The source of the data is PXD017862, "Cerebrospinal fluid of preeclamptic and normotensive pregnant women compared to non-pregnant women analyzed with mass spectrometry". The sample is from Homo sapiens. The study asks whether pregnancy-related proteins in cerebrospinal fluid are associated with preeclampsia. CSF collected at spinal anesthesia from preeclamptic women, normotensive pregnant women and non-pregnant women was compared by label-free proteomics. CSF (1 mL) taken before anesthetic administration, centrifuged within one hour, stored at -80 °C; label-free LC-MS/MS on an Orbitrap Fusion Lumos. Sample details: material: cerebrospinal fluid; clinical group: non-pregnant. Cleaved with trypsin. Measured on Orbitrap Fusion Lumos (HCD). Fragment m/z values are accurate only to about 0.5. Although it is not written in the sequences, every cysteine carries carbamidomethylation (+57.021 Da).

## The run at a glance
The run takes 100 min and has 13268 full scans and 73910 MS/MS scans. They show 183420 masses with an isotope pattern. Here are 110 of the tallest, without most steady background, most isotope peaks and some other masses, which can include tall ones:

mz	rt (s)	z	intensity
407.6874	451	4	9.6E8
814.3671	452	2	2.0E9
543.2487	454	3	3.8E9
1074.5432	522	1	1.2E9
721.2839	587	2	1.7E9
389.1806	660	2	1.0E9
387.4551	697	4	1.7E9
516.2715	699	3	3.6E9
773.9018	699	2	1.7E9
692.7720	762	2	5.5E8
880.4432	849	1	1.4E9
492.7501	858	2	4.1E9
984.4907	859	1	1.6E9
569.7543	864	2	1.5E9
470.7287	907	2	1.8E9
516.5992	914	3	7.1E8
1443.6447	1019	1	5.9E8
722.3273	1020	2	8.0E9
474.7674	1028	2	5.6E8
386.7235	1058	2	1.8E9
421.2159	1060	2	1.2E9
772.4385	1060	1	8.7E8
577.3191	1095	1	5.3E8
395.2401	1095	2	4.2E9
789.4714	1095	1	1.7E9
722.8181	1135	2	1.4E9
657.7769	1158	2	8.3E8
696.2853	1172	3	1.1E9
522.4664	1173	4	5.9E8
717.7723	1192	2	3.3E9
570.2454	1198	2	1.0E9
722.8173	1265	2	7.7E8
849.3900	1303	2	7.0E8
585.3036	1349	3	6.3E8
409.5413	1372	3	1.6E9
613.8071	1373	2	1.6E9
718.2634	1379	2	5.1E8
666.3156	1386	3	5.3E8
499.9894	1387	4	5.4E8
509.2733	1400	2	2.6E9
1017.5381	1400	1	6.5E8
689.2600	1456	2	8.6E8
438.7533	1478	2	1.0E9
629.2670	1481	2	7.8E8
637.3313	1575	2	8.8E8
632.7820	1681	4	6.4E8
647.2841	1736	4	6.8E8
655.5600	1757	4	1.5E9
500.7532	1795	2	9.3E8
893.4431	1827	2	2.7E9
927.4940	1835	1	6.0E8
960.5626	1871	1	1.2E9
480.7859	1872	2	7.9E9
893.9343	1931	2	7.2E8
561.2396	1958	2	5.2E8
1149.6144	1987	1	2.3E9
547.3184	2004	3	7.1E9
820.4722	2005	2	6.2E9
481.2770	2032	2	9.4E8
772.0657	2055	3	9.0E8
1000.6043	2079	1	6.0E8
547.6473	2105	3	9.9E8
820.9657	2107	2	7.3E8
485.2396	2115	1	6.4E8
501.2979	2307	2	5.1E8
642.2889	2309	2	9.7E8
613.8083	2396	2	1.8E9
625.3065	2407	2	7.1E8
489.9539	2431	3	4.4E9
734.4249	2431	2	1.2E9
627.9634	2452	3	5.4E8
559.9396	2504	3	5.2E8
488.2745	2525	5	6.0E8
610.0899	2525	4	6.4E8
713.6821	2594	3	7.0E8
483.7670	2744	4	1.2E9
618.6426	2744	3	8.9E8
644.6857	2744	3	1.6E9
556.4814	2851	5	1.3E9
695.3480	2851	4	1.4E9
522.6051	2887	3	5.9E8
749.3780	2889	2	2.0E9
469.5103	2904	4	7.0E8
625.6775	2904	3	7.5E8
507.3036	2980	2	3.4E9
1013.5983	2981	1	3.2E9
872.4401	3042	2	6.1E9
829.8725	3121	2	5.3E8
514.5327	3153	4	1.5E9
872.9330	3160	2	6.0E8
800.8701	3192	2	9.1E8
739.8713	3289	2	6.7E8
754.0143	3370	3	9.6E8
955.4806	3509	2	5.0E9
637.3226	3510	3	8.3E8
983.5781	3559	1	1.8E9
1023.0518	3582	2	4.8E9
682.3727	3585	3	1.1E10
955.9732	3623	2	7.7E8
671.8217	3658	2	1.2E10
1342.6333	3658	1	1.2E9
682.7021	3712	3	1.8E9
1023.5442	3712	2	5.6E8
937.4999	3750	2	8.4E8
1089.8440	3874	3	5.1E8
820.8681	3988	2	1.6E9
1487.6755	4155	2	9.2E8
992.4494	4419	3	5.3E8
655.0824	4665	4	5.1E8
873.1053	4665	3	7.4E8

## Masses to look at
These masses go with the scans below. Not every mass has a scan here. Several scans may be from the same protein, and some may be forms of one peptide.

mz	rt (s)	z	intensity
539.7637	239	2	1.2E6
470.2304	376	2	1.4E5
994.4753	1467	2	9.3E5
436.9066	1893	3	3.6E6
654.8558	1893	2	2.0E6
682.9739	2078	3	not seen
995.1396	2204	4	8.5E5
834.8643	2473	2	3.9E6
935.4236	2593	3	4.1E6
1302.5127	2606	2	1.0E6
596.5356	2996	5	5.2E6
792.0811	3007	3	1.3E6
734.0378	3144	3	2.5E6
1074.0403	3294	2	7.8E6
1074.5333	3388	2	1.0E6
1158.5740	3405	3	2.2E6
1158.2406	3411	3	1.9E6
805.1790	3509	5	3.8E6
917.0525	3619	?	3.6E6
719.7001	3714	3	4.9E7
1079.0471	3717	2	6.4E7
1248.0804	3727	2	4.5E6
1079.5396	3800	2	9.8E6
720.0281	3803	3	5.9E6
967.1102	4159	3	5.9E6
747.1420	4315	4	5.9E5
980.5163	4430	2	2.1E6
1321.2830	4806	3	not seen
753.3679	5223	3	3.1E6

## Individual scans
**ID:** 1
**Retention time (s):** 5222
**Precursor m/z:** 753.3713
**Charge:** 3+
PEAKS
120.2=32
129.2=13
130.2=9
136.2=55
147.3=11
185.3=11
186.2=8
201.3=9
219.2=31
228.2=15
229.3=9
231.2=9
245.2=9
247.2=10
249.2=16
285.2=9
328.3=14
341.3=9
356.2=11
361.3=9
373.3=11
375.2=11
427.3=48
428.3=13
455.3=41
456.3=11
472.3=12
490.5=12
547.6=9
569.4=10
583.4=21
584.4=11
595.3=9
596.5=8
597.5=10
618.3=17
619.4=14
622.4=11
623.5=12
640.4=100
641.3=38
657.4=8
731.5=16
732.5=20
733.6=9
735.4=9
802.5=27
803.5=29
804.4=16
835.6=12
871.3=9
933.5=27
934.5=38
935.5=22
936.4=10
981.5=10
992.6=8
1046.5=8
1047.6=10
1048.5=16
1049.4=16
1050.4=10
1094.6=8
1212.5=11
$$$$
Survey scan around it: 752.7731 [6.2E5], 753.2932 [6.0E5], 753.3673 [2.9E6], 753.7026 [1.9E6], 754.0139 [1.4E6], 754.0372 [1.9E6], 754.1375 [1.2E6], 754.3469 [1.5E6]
Peak identities: 120.2 [imm F] | 136.2 [imm Y] | 147.3 [y1] | 228.2 [b2] | 341.3 [b3] | 361.3 [y3] | 472.3 [y4-H2O] | 619.4 [y5] | 640.4 [b6-NH3] | 641.3 [b6-NH3 isotope] | 657.4 [b6] | 732.5 [y6] | 733.6 [y6 isotope] | 803.5 [y7] | 934.5 [y8] | 935.5 [y8 isotope] | 1047.6 [y9 or b18-H2O 2+] | 1048.5 [b9]
Call: VQLSNDFDEYIMAIEQ[Deamidated]TIK 50%; alternatively VQLSNDFDEYIMAIEQTIK isolated at M+1 45%

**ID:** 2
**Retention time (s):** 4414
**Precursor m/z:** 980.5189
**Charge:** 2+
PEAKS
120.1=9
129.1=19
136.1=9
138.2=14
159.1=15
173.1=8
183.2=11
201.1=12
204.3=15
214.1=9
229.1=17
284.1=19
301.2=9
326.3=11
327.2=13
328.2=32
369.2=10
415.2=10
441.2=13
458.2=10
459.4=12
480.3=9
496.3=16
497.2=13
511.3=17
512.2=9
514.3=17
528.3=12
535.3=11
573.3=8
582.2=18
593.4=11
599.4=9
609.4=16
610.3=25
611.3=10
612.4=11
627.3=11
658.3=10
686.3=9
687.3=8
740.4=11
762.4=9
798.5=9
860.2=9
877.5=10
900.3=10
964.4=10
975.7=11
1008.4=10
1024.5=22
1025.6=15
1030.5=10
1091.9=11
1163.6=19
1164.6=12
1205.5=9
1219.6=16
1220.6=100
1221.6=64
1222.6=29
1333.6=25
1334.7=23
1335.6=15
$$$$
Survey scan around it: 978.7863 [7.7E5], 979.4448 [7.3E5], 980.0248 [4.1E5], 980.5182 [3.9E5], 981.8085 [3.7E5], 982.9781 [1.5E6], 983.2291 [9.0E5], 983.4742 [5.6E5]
Peak identities: 120.1 [imm F] | 129.1 [y1-H2O] | 173.1 [a2] | 183.2 [b2-H2O] | 201.1 [b2] | 511.3 [b5-NH3] | 528.3 [b5] | 535.3 [y4] | 599.4 [a6] | 609.4 [b6-H2O] | 610.3 [b6-NH3] | 611.3 [b6-NH3 isotope] | 627.3 [b6] | 740.4 [b7] | 762.4 [y6] | 877.5 [y7] | 1024.5 [y8] | 1025.6 [y8 isotope] | 1220.6 [y10] | 1221.6 [y10 isotope] | 1333.6 [y11] | 1334.7 [y11 isotope]
Call: ISVNNVLPVFDNLMQQ[Deamidated]K 50%; alternatively ISVNNVLPVFDNLMQ[Deamidated]QK 45%

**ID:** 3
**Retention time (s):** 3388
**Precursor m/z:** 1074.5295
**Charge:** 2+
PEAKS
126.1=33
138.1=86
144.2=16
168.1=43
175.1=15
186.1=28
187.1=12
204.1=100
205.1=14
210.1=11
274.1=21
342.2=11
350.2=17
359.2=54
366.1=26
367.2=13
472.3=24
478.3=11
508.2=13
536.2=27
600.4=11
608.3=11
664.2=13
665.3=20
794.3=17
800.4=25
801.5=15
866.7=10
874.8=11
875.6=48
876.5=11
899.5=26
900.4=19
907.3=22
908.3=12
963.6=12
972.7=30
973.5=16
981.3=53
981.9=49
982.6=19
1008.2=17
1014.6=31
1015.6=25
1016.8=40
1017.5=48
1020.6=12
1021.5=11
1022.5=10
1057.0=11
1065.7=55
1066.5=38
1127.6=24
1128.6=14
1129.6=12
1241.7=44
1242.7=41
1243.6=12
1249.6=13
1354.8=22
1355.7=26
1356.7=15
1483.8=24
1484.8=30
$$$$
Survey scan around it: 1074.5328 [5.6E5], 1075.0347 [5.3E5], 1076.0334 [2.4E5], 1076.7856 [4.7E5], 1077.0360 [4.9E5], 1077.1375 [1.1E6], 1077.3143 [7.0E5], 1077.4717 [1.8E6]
Peak identities: 175.1 [y1] | 187.1 [b2] | 342.2 [y3-NH3] | 359.2 [y3] | 472.3 [y4] | 508.2 [a5] | 536.2 [b5] | 600.4 [y5] | 665.3 [b6] | 794.3 [b7] | 800.4 [y7] | 801.5 [y7 isotope] | 875.6 [y15 2+] | 899.5 [y8] | 900.4 [y8 isotope] | 907.3 [b8] | 908.3 [b8 isotope] | 972.7 [y17-H2O 2+] | 981.3 [y17 2+] | 1014.6 [y9] | 1015.6 [y9 isotope] | 1016.8 [y18 2+] | 1065.7 [precursor-H2O 2+] | 1127.6 [y10] | 1128.6 [y10 isotope] | 1241.7 [y11] | 1242.7 [y11 isotope] | 1249.6 [b11] | 1354.8 [y12] | 1483.8 [y13]
Call: DAPDHQ[Deamidated]ELNLDVSLQLPSR 95%

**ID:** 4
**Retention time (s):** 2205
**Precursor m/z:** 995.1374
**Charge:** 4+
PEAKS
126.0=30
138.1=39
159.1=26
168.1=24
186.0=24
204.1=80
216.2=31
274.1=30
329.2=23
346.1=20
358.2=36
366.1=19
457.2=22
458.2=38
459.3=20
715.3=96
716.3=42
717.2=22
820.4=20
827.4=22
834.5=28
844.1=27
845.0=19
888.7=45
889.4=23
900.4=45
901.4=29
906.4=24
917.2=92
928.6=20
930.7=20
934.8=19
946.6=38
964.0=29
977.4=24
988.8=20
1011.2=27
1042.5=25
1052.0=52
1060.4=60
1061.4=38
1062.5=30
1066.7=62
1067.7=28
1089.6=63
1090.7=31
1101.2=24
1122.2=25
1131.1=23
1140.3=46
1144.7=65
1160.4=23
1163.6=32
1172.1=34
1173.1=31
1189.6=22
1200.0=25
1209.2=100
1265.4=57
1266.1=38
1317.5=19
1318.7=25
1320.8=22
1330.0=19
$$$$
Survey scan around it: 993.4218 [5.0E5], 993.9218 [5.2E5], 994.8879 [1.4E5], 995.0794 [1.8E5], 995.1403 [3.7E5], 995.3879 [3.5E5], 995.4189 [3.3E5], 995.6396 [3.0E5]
Peak identities: 159.1 [imm W] | 358.2 [y6 2+] | 458.2 [y4] | 715.3 [y6] | 716.3 [y6 isotope] | 900.4 [y8] | 901.4 [y8 isotope] | 906.4 [b24 3+] | 1042.5 [b18-H2O 2+ or y9-H2O] | 1060.4 [y9] | 1061.4 [y9 isotope] | 1144.7 [y31 3+] | 1172.1 [b21 2+] | 1265.4 [b22 2+] | 1317.5 [y12]
Call: CPCQN[Deamidated]GGVCHHVTGECSCPSGWMGTVCGQPCPEGR isolated at M+1 75%; alternatively none of these 25%

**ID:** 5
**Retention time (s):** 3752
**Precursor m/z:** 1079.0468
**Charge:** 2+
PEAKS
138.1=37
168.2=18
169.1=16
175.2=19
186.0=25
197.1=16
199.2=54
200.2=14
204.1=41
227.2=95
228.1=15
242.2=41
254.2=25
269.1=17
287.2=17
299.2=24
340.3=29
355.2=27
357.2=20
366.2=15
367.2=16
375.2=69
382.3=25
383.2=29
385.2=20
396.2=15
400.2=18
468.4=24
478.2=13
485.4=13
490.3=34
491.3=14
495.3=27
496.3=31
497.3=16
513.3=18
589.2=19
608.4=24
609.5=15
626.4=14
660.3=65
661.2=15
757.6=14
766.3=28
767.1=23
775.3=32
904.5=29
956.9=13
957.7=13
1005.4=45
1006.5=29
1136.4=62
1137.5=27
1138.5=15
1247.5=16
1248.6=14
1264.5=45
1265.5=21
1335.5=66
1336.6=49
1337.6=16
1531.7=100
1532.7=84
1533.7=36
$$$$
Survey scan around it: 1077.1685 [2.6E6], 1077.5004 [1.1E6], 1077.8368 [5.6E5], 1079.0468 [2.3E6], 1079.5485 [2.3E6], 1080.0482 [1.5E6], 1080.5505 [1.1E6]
Peak identities: 175.2 [y1] | 199.2 [a2] | 227.2 [b2] | 287.2 [y2-NH3] | 340.3 [b3] | 357.2 [y3-H2O] | 375.2 [y3] | 468.4 [b4] | 490.3 [y4] | 491.3 [y4 isotope] | 589.2 [y5] | 608.4 [b6-H2O] | 626.4 [b6] | 660.3 [y6] | 661.2 [y6 isotope] | 766.3 [y14 2+] | 775.3 [y7] | 904.5 [y8] | 956.9 [y18-H2O 2+] | 1005.4 [y9] | 1006.5 [y9 isotope] | 1136.4 [y10] | 1137.5 [y10 isotope] | 1247.5 [y11-NH3] | 1248.6 [y11-NH3 isotope] | 1264.5 [y11] | 1265.5 [y11 isotope] | 1335.5 [y12] | 1336.6 [y12 isotope] | 1531.7 [y14] | 1532.7 [y14 isotope]
Call: ILLQGTPVAQMTEDAVDAER 99%

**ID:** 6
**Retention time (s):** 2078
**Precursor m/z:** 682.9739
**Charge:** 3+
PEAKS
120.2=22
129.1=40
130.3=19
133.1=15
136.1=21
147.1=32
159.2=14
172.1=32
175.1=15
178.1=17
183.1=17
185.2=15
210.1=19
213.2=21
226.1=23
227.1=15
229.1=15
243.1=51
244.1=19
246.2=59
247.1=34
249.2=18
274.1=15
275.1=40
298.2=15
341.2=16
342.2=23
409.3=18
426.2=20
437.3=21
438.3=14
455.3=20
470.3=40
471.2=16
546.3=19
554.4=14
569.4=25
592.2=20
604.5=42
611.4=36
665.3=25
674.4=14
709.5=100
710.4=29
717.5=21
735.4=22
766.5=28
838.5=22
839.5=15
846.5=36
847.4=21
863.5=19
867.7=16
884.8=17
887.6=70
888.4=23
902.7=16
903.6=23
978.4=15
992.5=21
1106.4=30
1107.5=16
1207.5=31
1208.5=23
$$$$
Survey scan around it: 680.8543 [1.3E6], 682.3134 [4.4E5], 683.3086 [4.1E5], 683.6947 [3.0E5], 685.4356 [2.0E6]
Peak identities: 120.2 [imm F] | 172.1 [b2] | 175.1 [y1] | 243.1 [b3] | 341.2 [y6 2+] | 604.5 [y11 2+] | 709.5 [y13 2+] | 766.5 [y14 2+] | 846.5 [y15 2+] | 863.5 [b17 2+] | 978.4 [y8] | 1106.4 [y10] | 1107.5 [y10 isotope] | 1207.5 [y11] | 1208.5 [y11 isotope]
Call: NGALCNPITGACHCAAGFR 99%

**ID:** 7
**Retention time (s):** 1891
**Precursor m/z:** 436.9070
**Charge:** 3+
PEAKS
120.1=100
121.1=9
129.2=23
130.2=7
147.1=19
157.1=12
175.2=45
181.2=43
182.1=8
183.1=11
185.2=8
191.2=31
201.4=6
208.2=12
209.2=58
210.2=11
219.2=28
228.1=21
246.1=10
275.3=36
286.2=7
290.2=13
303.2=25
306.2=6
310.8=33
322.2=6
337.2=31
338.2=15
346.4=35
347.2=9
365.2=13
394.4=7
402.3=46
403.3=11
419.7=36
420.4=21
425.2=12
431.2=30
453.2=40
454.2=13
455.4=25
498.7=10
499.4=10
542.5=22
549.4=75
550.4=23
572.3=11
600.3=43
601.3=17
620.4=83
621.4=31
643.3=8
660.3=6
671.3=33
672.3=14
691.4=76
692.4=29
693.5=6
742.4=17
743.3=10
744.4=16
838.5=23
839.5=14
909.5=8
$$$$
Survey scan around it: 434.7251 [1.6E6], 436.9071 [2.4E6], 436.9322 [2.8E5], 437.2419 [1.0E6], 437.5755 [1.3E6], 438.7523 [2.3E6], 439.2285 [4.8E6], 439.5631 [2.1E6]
Peak identities: 120.1 [imm F] | 157.1 [y1-H2O or b3 2+] | 175.2 [y1] | 208.2 [b2-H2O] | 209.2 [b2-NH3] | 275.3 [y4 2+] | 286.2 [y2-NH3] | 303.2 [y2] | 310.8 [y5 2+] | 346.4 [y6 2+] | 394.4 [y11 3+] | 402.3 [y3] | 403.3 [y3 isotope] | 419.7 [y7 2+] | 431.2 [precursor-H2O 3+] | 453.2 [b5-H2O] | 455.4 [y8 2+] | 498.7 [y9 2+] | 542.5 [y10 2+] | 549.4 [y4] | 550.4 [y4 isotope] | 620.4 [y5] | 621.4 [y5 isotope] | 691.4 [y6] | 692.4 [y6 isotope] | 742.4 [b8-H2O] | 743.3 [b8-H2O isotope] | 838.5 [y7] | 839.5 [y7 isotope] | 909.5 [y8]
Call: QPSSAFAAFVKR 99%

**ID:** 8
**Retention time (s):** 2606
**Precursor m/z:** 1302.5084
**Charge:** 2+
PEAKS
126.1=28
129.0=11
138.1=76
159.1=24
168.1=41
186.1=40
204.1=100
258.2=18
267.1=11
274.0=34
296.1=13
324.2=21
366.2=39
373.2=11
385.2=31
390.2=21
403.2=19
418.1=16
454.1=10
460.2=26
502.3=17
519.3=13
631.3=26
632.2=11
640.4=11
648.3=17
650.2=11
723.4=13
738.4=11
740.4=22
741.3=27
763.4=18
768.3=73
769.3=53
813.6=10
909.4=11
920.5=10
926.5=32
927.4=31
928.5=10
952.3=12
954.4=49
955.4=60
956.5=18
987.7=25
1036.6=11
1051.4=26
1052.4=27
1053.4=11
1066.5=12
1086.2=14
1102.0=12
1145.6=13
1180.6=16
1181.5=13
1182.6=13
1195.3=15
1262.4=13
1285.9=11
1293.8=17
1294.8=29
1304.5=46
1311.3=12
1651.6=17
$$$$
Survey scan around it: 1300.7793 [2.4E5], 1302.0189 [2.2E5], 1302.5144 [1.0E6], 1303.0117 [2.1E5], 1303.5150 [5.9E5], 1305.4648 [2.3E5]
Peak identities: 129.0 [y1-H2O] | 159.1 [imm W] | 258.2 [y2-H2O] | 373.2 [y3-NH3] | 385.2 [b3-H2O] | 390.2 [y3] | 403.2 [b3] | 502.3 [b4] | 519.3 [y4] | 631.3 [b5] | 632.2 [b5 isotope] | 648.3 [y5] | 740.4 [a6] | 763.4 [y6] | 768.3 [b6] | 926.5 [a7] | 954.4 [b7] | 1051.4 [y8 or b8] | 1180.6 [b9] | 1181.5 [b9 isotope] | 1293.8 [precursor-H2O 2+]
Call: DTWVEHWPEEDECQDEENQ[Deamidated]K 90%; alternatively DTWVEHWPEEDECQDEEN[Deamidated]QK 5%

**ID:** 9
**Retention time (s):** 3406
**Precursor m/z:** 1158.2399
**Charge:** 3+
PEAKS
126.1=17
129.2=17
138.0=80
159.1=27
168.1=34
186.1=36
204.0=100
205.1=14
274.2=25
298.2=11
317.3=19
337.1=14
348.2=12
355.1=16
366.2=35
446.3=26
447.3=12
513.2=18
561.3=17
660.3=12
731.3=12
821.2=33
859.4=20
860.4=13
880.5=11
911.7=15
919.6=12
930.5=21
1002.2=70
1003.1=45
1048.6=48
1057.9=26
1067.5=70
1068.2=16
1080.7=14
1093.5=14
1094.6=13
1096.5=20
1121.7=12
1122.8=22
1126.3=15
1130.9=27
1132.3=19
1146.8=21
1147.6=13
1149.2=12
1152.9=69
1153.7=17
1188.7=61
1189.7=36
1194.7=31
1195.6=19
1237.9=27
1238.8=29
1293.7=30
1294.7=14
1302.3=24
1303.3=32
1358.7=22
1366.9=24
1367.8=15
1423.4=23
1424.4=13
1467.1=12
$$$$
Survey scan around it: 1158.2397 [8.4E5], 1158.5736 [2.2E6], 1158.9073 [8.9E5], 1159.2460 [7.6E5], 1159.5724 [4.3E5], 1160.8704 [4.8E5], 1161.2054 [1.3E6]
Peak identities: 129.2 [y1-H2O] | 186.1 [y2-H2O] | 204.0 [y2] | 274.2 [b2] | 317.3 [y3] | 366.2 [y7 2+] | 446.3 [y4] | 561.3 [y5] | 660.3 [y6] | 731.3 [y7] | 821.2 [y16 2+] | 859.4 [y9] | 860.4 [y9 isotope] | 880.5 [y17-H2O 2+] | 911.7 [y25 3+] | 930.5 [y10] | 1002.2 [y19 2+] | 1048.6 [y29 3+] | 1067.5 [y30 3+] | 1093.5 [y11] | 1096.5 [y31 3+] | 1188.7 [y22 2+] | 1194.7 [y12] | 1293.7 [y13] | 1294.7 [y13 isotope] | 1366.9 [y25 2+] | 1423.4 [y26 2+] | 1467.1 [y27 2+]
Call: WSGPLSLQEVDEQ[Deamidated]PQHPLHVTYAGAAVDELGK 45%; alternatively WSGPLSLQEVDEQPQ[Deamidated]HPLHVTYAGAAVDELGK 40%; alternatively WSGPLSLQ[Deamidated]EVDEQPQHPLHVTYAGAAVDELGK 5%

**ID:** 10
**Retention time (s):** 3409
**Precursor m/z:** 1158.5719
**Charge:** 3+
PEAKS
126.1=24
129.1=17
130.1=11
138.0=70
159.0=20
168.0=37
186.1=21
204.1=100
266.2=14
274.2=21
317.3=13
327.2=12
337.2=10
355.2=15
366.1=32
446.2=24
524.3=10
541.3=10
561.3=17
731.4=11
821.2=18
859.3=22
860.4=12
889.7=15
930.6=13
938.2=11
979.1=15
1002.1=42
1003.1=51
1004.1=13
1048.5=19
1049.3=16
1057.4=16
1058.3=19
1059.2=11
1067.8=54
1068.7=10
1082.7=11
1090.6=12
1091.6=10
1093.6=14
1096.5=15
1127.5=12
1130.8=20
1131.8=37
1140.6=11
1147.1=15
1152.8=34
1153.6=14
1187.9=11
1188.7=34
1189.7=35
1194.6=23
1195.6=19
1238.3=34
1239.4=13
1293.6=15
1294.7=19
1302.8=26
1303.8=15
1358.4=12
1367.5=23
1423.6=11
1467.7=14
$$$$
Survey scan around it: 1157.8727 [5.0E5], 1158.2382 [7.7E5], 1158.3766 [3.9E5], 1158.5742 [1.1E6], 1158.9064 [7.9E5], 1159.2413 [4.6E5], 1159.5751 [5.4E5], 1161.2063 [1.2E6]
Peak identities: 129.1 [y1-H2O] | 186.1 [y2-H2O] | 204.1 [y2] | 274.2 [b2] | 317.3 [y3] | 366.1 [y7 2+] | 446.2 [y4] | 541.3 [b5] | 561.3 [y5] | 731.4 [y7] | 821.2 [y16 2+] | 859.3 [y9] | 860.4 [y9 isotope] | 889.7 [y17 2+] | 930.6 [y10] | 1048.5 [y29 3+] | 1090.6 [b19 2+ or b30 3+] | 1093.6 [y11] | 1096.5 [y31 3+] | 1188.7 [y22 2+] | 1194.6 [y12] | 1238.3 [y23 2+] | 1293.6 [y13] | 1302.8 [y24 2+] | 1423.6 [y26 2+]
Call: WSGPLSLQEVDEQPQ[Deamidated]HPLHVTYAGAAVDELGK isolated at M+1 65%; alternatively WSGPLSLQ[Deamidated]EVDEQPQHPLHVTYAGAAVDELGK isolated at M+1 15%; alternatively WSGPLSLQ[Deamidated]EVDEQ[Deamidated]PQHPLHVTYAGAAVDELGK 5%; alternatively none of these 15%

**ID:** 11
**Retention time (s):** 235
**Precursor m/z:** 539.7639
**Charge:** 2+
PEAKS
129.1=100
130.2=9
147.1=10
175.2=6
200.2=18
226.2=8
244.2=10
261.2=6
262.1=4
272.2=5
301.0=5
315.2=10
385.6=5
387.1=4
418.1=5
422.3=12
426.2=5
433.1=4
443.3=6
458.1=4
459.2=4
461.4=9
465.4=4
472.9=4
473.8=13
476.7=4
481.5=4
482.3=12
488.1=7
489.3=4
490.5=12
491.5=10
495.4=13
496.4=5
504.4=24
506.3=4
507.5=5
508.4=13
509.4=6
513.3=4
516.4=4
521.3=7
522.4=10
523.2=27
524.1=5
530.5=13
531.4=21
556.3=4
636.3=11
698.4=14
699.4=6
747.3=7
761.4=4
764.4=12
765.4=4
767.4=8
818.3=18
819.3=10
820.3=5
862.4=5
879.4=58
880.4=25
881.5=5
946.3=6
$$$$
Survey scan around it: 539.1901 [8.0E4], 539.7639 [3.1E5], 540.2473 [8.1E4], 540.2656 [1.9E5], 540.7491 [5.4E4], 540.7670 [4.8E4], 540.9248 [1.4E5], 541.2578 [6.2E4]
Peak identities: 129.1 [y1-H2O] | 147.1 [y1] | 200.2 [b2] | 244.2 [y2-H2O] | 315.2 [b3] | 422.3 [y3] | 426.2 [b4-NH3] | 443.3 [b4] | 495.4 [y8-H2O 2+] | 504.4 [y8 2+] | 523.2 [y4] | 524.1 [y4 isotope] | 556.3 [b5] | 636.3 [y5] | 747.3 [y6-NH3] | 764.4 [y6] | 765.4 [y6 isotope] | 862.4 [y7-NH3] | 879.4 [y7] | 880.4 [y7 isotope]
Call: AKDQLTCN[Deamidated]K 98%

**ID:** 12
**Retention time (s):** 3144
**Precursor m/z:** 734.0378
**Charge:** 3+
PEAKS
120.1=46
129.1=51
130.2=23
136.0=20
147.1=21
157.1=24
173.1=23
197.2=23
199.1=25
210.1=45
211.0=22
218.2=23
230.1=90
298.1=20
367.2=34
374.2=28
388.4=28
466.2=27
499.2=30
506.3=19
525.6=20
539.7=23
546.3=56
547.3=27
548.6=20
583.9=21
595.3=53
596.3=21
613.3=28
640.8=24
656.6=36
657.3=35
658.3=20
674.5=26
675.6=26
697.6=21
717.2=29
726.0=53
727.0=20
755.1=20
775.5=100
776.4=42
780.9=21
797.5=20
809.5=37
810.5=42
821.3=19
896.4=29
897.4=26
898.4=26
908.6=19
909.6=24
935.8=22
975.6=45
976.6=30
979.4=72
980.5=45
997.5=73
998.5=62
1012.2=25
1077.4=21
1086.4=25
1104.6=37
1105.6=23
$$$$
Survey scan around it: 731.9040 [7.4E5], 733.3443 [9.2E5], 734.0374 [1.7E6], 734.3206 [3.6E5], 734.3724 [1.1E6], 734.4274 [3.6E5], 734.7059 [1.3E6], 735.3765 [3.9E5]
Peak identities: 129.1 [y1-H2O] | 147.1 [y1] | 197.2 [b2] | 218.2 [y2] | 367.2 [b4] | 374.2 [y4] | 388.4 [y8 2+] | 466.2 [b5] | 546.3 [y6] | 547.3 [y6 isotope] | 595.3 [b6] | 596.3 [b6 isotope] | 613.3 [b12 2+] | 674.5 [y7] | 775.5 [y8] | 776.4 [y8 isotope] | 896.4 [b9] | 908.6 [y18-H2O 2+] | 975.6 [y10] | 976.6 [y10 isotope] | 979.4 [b10-H2O] | 980.5 [b10-H2O isotope] | 997.5 [b10] | 1104.6 [y11] | 1105.6 [y11 isotope]
Call: VPVAVQ[Deamidated]GEDTVQ[Deamidated]SLTQGDGVAK 75%; alternatively VPVAVQ[Deamidated]GEDTVQSLTQ[Deamidated]GDGVAK 20%

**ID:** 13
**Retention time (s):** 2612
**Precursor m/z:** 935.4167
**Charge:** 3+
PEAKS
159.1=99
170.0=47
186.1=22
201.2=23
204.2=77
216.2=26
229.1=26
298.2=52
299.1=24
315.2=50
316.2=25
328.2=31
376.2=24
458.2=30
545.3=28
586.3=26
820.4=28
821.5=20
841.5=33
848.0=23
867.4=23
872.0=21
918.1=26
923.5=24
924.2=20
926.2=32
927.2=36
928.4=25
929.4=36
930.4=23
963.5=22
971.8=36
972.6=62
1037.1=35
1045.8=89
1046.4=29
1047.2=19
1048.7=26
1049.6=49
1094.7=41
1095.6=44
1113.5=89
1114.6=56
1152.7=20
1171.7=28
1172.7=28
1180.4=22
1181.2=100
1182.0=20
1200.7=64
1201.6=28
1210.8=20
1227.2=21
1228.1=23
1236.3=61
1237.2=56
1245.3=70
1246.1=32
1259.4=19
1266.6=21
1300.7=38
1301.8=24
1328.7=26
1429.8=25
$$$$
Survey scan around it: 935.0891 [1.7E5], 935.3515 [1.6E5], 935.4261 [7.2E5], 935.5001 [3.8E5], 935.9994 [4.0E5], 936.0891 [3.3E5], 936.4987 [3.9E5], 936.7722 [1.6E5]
Peak identities: 159.1 [imm W] | 315.2 [b2] | 376.2 [y3] | 928.4 [y7 or y15 2+] | 971.8 [y16 2+] | 1045.8 [y17 2+] | 1171.7 [y20-H2O 2+] | 1180.4 [y20 2+] | 1245.3 [y21 2+]
Call: WQEGNVFSCSVMHEALHN[Deamidated]HYTQK isolated at M+1 40%; alternatively WQEGNVFSCSVMHEALHN[Deamidated]HYTQ[Deamidated]K 15%; alternatively WQEGN[Deamidated]VFSCSVMHEALHNHYTQK isolated at M+1 5%; alternatively none of these 40%

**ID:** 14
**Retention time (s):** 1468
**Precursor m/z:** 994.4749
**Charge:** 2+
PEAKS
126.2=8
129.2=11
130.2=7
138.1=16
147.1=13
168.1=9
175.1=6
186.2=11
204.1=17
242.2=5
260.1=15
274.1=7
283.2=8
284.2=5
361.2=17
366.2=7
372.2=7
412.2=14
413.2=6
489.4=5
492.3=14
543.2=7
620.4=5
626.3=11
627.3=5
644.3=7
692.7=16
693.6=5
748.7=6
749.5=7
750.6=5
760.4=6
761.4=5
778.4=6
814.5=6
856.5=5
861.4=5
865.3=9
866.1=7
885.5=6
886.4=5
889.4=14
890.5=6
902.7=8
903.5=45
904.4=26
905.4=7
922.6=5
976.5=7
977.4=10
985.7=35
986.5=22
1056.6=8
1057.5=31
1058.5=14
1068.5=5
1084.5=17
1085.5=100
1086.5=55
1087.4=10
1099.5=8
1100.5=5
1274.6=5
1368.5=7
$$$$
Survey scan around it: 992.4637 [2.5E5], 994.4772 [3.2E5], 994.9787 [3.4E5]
Peak identities: 129.2 [y1-H2O] | 147.1 [y1] | 242.2 [y2-H2O] | 260.1 [y2] | 274.1 [b3] | 361.2 [y3] | 492.3 [y4] | 543.2 [b10 2+] | 620.4 [y5] | 692.7 [y12 2+] | 749.5 [y6] | 861.4 [a8] | 885.5 [y8-H2O] | 889.4 [b8] | 890.5 [b8 isotope] | 903.5 [y8] | 904.4 [y8 isotope] | 922.6 [y16 2+] | 985.7 [precursor-H2O 2+] | 1057.5 [a10] | 1068.5 [b10-NH3] | 1085.5 [b10] | 1086.5 [b10 isotope] | 1099.5 [y10] | 1100.5 [y10 isotope] | 1368.5 [b13]
Call: SGQ[Deamidated]SEDRQPVPGQ[Deamidated]QMTLK 75%; alternatively SGQSEDRQ[Deamidated]PVPGQ[Deamidated]QMTLK 10%; alternatively SGQ[Deamidated]SEDRQPVPGQQ[Deamidated]MTLK 10%

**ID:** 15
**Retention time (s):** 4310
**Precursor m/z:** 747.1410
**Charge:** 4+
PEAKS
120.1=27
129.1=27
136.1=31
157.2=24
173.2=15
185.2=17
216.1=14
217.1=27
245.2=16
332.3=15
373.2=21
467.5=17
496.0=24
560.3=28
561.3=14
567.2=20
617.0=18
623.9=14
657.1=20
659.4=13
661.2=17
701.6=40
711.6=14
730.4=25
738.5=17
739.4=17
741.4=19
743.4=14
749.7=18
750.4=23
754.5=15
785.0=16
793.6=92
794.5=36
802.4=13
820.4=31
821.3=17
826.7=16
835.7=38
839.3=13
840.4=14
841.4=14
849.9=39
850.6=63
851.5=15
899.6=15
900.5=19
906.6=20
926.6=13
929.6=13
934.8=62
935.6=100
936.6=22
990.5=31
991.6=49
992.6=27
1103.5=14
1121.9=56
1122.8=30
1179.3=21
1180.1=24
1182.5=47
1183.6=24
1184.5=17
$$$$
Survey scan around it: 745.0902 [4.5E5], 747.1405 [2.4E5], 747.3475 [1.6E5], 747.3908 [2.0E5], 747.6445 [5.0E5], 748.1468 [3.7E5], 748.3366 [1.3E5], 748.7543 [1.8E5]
Peak identities: 120.1 [imm F] | 136.1 [imm Y] | 157.2 [a2 or y1-H2O] | 185.2 [b2] | 567.2 [y14 3+] | 623.9 [y16 3+] | 659.4 [y5-NH3] | 793.6 [y13 2+] | 839.3 [y6] | 849.9 [y14 2+] | 906.6 [y15 2+] | 934.8 [y24 3+ or y16 2+] | 991.6 [y17 2+] | 1121.9 [y19 2+] | 1179.3 [y20 2+] | 1182.5 [y9] | 1183.6 [y9 isotope]
Call: ALPFSIDPYLGIISTSKPMDYELMKR 90%

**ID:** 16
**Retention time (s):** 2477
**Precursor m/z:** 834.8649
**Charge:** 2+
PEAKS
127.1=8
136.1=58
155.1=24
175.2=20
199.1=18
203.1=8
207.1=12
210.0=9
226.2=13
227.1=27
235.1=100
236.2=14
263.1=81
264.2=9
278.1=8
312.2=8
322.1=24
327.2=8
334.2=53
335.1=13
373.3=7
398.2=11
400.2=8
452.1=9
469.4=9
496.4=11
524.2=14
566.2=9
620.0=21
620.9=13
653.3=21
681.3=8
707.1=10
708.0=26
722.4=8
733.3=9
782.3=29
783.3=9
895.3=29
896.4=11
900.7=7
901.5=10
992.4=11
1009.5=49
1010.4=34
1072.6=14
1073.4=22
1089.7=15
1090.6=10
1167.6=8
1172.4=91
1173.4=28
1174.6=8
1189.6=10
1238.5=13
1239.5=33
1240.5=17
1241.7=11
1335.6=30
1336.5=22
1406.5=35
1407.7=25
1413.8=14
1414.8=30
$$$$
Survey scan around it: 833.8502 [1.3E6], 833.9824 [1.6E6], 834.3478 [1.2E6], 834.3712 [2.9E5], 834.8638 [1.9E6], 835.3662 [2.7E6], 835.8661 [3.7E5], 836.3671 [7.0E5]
Peak identities: none made
Call: none found

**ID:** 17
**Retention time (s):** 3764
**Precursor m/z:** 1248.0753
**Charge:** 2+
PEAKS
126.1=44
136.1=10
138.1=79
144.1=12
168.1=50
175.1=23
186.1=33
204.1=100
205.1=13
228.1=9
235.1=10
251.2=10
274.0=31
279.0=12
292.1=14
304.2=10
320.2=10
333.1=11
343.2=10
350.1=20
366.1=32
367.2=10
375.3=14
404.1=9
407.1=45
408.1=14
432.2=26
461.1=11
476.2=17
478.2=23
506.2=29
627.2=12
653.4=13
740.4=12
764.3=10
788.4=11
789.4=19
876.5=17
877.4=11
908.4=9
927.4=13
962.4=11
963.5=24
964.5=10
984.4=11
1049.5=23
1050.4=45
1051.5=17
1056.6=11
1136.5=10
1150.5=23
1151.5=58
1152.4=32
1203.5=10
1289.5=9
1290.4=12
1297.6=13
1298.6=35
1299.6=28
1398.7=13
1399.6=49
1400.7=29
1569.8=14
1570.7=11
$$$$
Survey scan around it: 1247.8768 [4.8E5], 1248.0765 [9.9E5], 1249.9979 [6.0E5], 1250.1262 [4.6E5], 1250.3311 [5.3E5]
Peak identities: 136.1 [imm Y] | 175.1 [y1] | 251.2 [a2] | 279.0 [b2] | 304.2 [y2] | 333.1 [b3-NH3] | 350.1 [b3] | 375.3 [y3] | 407.1 [b4] | 408.1 [b4 isotope] | 476.2 [y4] | 478.2 [a5] | 506.2 [b5] | 653.4 [b6] | 740.4 [b7] | 789.4 [y7] | 876.5 [y8] | 877.4 [y8 isotope] | 908.4 [b9-H2O] | 963.5 [y9] | 964.5 [y9 isotope] | 1050.4 [y10] | 1051.5 [y10 isotope] | 1151.5 [y11] | 1152.4 [y11 isotope] | 1298.6 [y12] | 1299.6 [y12 isotope] | 1399.6 [y13] | 1400.7 [y13 isotope] | 1569.8 [y15] | 1570.7 [y15 isotope]
Call: DYAGVFSDAGLTFTSSSGQQTAQ[Deamidated]R 98%

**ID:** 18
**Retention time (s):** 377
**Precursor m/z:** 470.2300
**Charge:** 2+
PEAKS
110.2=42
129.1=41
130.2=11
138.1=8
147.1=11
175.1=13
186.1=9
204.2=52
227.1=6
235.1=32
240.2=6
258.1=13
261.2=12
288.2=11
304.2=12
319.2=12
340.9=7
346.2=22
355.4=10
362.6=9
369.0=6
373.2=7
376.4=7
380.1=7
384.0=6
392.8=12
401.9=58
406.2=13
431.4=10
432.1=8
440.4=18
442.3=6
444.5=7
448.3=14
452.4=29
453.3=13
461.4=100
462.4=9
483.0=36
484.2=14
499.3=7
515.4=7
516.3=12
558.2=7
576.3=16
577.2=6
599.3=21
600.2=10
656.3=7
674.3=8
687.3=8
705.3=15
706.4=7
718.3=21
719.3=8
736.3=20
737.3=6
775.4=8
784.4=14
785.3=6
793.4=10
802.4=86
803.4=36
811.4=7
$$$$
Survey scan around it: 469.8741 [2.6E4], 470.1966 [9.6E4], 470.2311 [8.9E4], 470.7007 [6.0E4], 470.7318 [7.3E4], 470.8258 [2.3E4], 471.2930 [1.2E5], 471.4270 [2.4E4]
Peak identities: 129.1 [y1-H2O] | 147.1 [y1] | 186.1 [y2-H2O] | 204.2 [y2] | 235.1 [b2] | 319.2 [y3] | 346.2 [b3-H2O] | 401.9 [y7 2+] | 448.3 [y4] | 461.4 [precursor-H2O 2+] | 558.2 [y5-H2O] | 576.3 [y5] | 577.2 [y5 isotope] | 687.3 [y6-H2O] | 705.3 [y6] | 706.4 [y6 isotope] | 718.3 [b6-H2O] | 736.3 [b6] | 737.3 [b6 isotope] | 775.4 [b7-H2O] | 784.4 [y7-H2O] | 793.4 [b7] | 802.4 [y7] | 803.4 [y7 isotope]
Call: HPEKEDGK 99%

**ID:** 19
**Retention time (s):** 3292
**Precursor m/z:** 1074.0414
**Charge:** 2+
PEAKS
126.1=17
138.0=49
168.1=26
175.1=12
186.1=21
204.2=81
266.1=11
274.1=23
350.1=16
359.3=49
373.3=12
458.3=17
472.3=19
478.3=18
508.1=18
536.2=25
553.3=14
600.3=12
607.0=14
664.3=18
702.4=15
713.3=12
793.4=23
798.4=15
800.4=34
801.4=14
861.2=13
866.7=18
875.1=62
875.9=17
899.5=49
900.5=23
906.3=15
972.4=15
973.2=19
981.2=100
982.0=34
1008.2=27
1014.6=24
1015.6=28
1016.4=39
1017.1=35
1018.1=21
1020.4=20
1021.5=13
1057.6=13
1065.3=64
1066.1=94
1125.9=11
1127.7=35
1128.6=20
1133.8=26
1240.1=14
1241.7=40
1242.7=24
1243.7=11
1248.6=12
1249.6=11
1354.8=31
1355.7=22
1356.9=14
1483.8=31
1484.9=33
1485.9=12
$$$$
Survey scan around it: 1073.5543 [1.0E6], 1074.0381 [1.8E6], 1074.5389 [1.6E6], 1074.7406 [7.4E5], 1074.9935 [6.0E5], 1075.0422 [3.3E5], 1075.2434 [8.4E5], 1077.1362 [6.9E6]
Relative to scan 3, this peptide measures about 0.98 Da lighter. The peaks in common include scan 3's y9, y10, y11, y12, y13, y15 2+, y17 2+ and y18 2+.
Peak identities: 175.1 [y1] | 266.1 [b3-H2O] | 359.3 [y3] | 472.3 [y4] | 508.1 [a5 or y9 2+] | 536.2 [b5] | 600.3 [y5] | 664.3 [b6] | 713.3 [y6] | 793.4 [b7] | 800.4 [y7] | 801.4 [y7 isotope] | 875.1 [y15 2+] | 899.5 [y8] | 900.5 [y8 isotope] | 906.3 [b8] | 981.2 [y17 2+] | 1014.6 [y9] | 1016.4 [y18 2+] | 1020.4 [b9] | 1021.5 [b9 isotope] | 1065.3 [precursor-H2O 2+] | 1127.7 [y10] | 1128.6 [y10 isotope] | 1241.7 [y11] | 1242.7 [y11 isotope] | 1248.6 [b11] | 1249.6 [b11 isotope] | 1354.8 [y12] | 1355.7 [y12 isotope] | 1483.8 [y13] | 1484.9 [y13 isotope]
Call: DAPDHQELNLDVSLQLPSR 99%

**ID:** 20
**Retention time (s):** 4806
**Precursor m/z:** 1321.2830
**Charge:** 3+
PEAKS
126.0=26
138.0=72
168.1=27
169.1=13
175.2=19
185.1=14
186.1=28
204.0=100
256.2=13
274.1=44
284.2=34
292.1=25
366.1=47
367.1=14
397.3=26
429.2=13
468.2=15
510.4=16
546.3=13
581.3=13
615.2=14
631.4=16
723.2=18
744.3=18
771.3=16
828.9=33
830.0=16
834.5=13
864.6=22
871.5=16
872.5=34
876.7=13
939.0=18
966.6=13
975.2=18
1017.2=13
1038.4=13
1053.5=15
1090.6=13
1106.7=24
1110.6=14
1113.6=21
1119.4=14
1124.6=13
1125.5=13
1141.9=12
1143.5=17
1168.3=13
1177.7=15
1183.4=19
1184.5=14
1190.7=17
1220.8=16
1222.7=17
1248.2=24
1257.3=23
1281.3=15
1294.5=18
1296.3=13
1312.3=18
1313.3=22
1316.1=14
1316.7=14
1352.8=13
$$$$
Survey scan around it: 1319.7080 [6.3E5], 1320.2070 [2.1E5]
Peak identities: 175.2 [y1] | 292.1 [a2] | 429.2 [y4-NH3] | 631.4 [y6] | 723.2 [y13 2+] | 744.3 [y7] | 828.9 [y15 2+] | 864.6 [y16 2+] | 872.5 [y8] | 966.6 [y18 2+] | 1017.2 [y19 2+] | 1038.4 [b9] | 1113.6 [y10] | 1125.5 [b10] | 1248.2 [y23 2+]
Call: YRGDQDATMSILDISMMTGFAPDTDDLKQLANGVDR isolated at M+1 80%; alternatively none of these 20%

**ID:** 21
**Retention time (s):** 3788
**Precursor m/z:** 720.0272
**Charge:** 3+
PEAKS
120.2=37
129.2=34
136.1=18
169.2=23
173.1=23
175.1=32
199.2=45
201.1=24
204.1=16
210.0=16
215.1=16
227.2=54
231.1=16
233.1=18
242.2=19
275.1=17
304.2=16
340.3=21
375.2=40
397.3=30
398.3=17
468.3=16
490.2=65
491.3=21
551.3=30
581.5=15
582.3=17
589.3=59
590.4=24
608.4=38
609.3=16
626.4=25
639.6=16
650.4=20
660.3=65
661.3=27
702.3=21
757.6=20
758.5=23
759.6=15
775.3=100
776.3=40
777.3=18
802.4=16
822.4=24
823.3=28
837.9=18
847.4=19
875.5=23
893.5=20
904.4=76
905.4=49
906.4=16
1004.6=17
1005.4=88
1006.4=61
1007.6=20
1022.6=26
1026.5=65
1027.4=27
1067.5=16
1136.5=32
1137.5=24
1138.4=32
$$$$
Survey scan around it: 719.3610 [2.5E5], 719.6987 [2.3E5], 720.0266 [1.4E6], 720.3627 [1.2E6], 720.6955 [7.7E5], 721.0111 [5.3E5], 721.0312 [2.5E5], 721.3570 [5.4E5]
Against scan 5, the neutral mass is about 0.98 Da heavier. Recurring here: that scan's y3, y4, y5, y6, y7, y8, y9 and y10.
Peak identities: 175.1 [y1] | 199.2 [a2] | 227.2 [b2] | 304.2 [y2] | 340.3 [b3] | 375.2 [y3] | 468.3 [b4] | 490.2 [y4] | 491.3 [y4 isotope] | 589.3 [y5] | 590.4 [y5 isotope] | 608.4 [b6-H2O] | 626.4 [b6] | 660.3 [y6] | 661.3 [y6 isotope] | 775.3 [y7] | 776.3 [y7 isotope] | 822.4 [b8] | 875.5 [b9-H2O] | 893.5 [b9] | 904.4 [y8] | 905.4 [y8 isotope] | 1004.6 [b10-H2O] | 1005.4 [y9] | 1006.4 [y9 isotope] | 1022.6 [b10] | 1136.5 [y10] | 1137.5 [y10 isotope]
Call: ILLQGTPVAQ[Deamidated]MTEDAVDAER 90%

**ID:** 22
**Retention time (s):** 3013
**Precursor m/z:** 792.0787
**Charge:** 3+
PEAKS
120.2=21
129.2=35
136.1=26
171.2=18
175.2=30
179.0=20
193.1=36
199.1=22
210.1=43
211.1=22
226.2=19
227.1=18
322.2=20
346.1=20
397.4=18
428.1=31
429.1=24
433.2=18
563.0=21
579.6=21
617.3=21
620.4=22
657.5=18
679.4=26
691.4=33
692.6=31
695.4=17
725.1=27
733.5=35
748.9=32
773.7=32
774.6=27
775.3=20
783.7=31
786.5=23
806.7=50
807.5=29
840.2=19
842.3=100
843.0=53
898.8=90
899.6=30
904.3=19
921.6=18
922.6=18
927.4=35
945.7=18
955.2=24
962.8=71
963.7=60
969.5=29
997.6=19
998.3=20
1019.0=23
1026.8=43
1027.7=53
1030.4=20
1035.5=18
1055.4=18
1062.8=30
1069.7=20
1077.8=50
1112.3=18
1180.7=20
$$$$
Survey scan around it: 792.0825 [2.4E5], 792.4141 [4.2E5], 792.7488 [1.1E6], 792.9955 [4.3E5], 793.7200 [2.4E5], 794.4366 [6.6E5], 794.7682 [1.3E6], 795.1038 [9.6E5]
Compared with scan 7, the neutral mass is about 1065.52 Da heavier. Recurring here: that scan's y1, y5 and y6.
Peak identities: 120.2 [imm F] | 136.1 [imm Y] | 175.2 [y1] | 193.1 [a2] | 322.2 [b3] | 433.2 [b4-H2O] | 620.4 [y5] | 691.4 [y6] | 786.5 [precursor-H2O 3+] | 806.7 [y14 2+] | 842.3 [y15 2+] | 898.8 [y16 2+] | 962.8 [y17 2+] | 1077.8 [y19 2+] | 1180.7 [y11]
Call: GYTQ[Deamidated]QLAFRQPSSAFAAFVKR 50%; alternatively GYTQQ[Deamidated]LAFRQPSSAFAAFVKR 30%; alternatively GYTQQLAFRQ[Deamidated]PSSAFAAFVKR 15%

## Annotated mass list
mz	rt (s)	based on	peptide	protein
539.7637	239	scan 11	AKDQLTCN[Deamidated]K	C3
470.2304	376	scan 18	HPEKEDGK	C3
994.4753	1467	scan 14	SGQ[Deamidated]SEDRQPVPGQ[Deamidated]QMTLK (site uncertain)	C3
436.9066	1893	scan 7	QPSSAFAAFVKR	C3
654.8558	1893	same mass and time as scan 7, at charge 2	QPSSAFAAFVKR	C3
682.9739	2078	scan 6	NGALCNPITGACHCAAGFR	MEGF10
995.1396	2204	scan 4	CPCQN[Deamidated]GGVCHHVTGECSCPSGWMGTVCGQPCPEGR isolated at M+1 (uncertain)	MEGF10, if the peptide is right
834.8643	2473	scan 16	unknown	-
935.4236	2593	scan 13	WQEGNVFSCSVMHEALHN[Deamidated]HYTQK isolated at M+1 (only a guess)	IGHG4, if the peptide is right
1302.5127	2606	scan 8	DTWVEHWPEEDECQDEENQ[Deamidated]K (site uncertain)	C3
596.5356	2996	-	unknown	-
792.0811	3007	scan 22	GYTQ[Deamidated]QLAFRQPSSAFAAFVKR (site uncertain)	C3
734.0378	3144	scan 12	VPVAVQ[Deamidated]GEDTVQ[Deamidated]SLTQGDGVAK (site uncertain)	C3
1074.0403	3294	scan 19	DAPDHQELNLDVSLQLPSR	C3
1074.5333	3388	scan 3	DAPDHQ[Deamidated]ELNLDVSLQLPSR	C3
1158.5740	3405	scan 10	WSGPLSLQEVDEQPQ[Deamidated]HPLHVTYAGAAVDELGK isolated at M+1 (modification uncertain)	PEBP1
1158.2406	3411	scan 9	WSGPLSLQEVDEQ[Deamidated]PQHPLHVTYAGAAVDELGK (site uncertain)	PEBP1
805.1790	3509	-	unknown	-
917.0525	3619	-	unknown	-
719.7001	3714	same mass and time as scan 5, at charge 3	ILLQGTPVAQMTEDAVDAER	C3
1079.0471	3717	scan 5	ILLQGTPVAQMTEDAVDAER	C3
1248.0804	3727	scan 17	DYAGVFSDAGLTFTSSSGQQTAQ[Deamidated]R	C3
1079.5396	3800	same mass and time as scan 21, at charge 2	ILLQGTPVAQ[Deamidated]MTEDAVDAER	C3
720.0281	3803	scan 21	ILLQGTPVAQ[Deamidated]MTEDAVDAER	C3
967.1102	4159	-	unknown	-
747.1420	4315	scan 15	ALPFSIDPYLGIISTSKPMDYELMKR	FAT2
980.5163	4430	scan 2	ISVNNVLPVFDNLMQQ[Deamidated]K (site uncertain)	CTSD
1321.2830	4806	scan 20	YRGDQDATMSILDISMMTGFAPDTDDLKQLANGVDR isolated at M+1 (uncertain)	C3, if the peptide is right
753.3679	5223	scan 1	VQLSNDFDEYIMAIEQ[Deamidated]TIK (uncertain)	C3

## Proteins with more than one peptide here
- Scans 1, 3, 5, 7, 8, 11, 12, 14, 17, 18, 19, 21 and 22: 11 peptides of Complement C3 (C3, P01024). These scans cover residues 387-408, 567-584, 634-657, 980-999, 1052-1072, 1285-1303, 1352-1360, 1494-1501, 1552-1570 and 1625-1644 of its 1663 residues. Scan 20 may belong here too.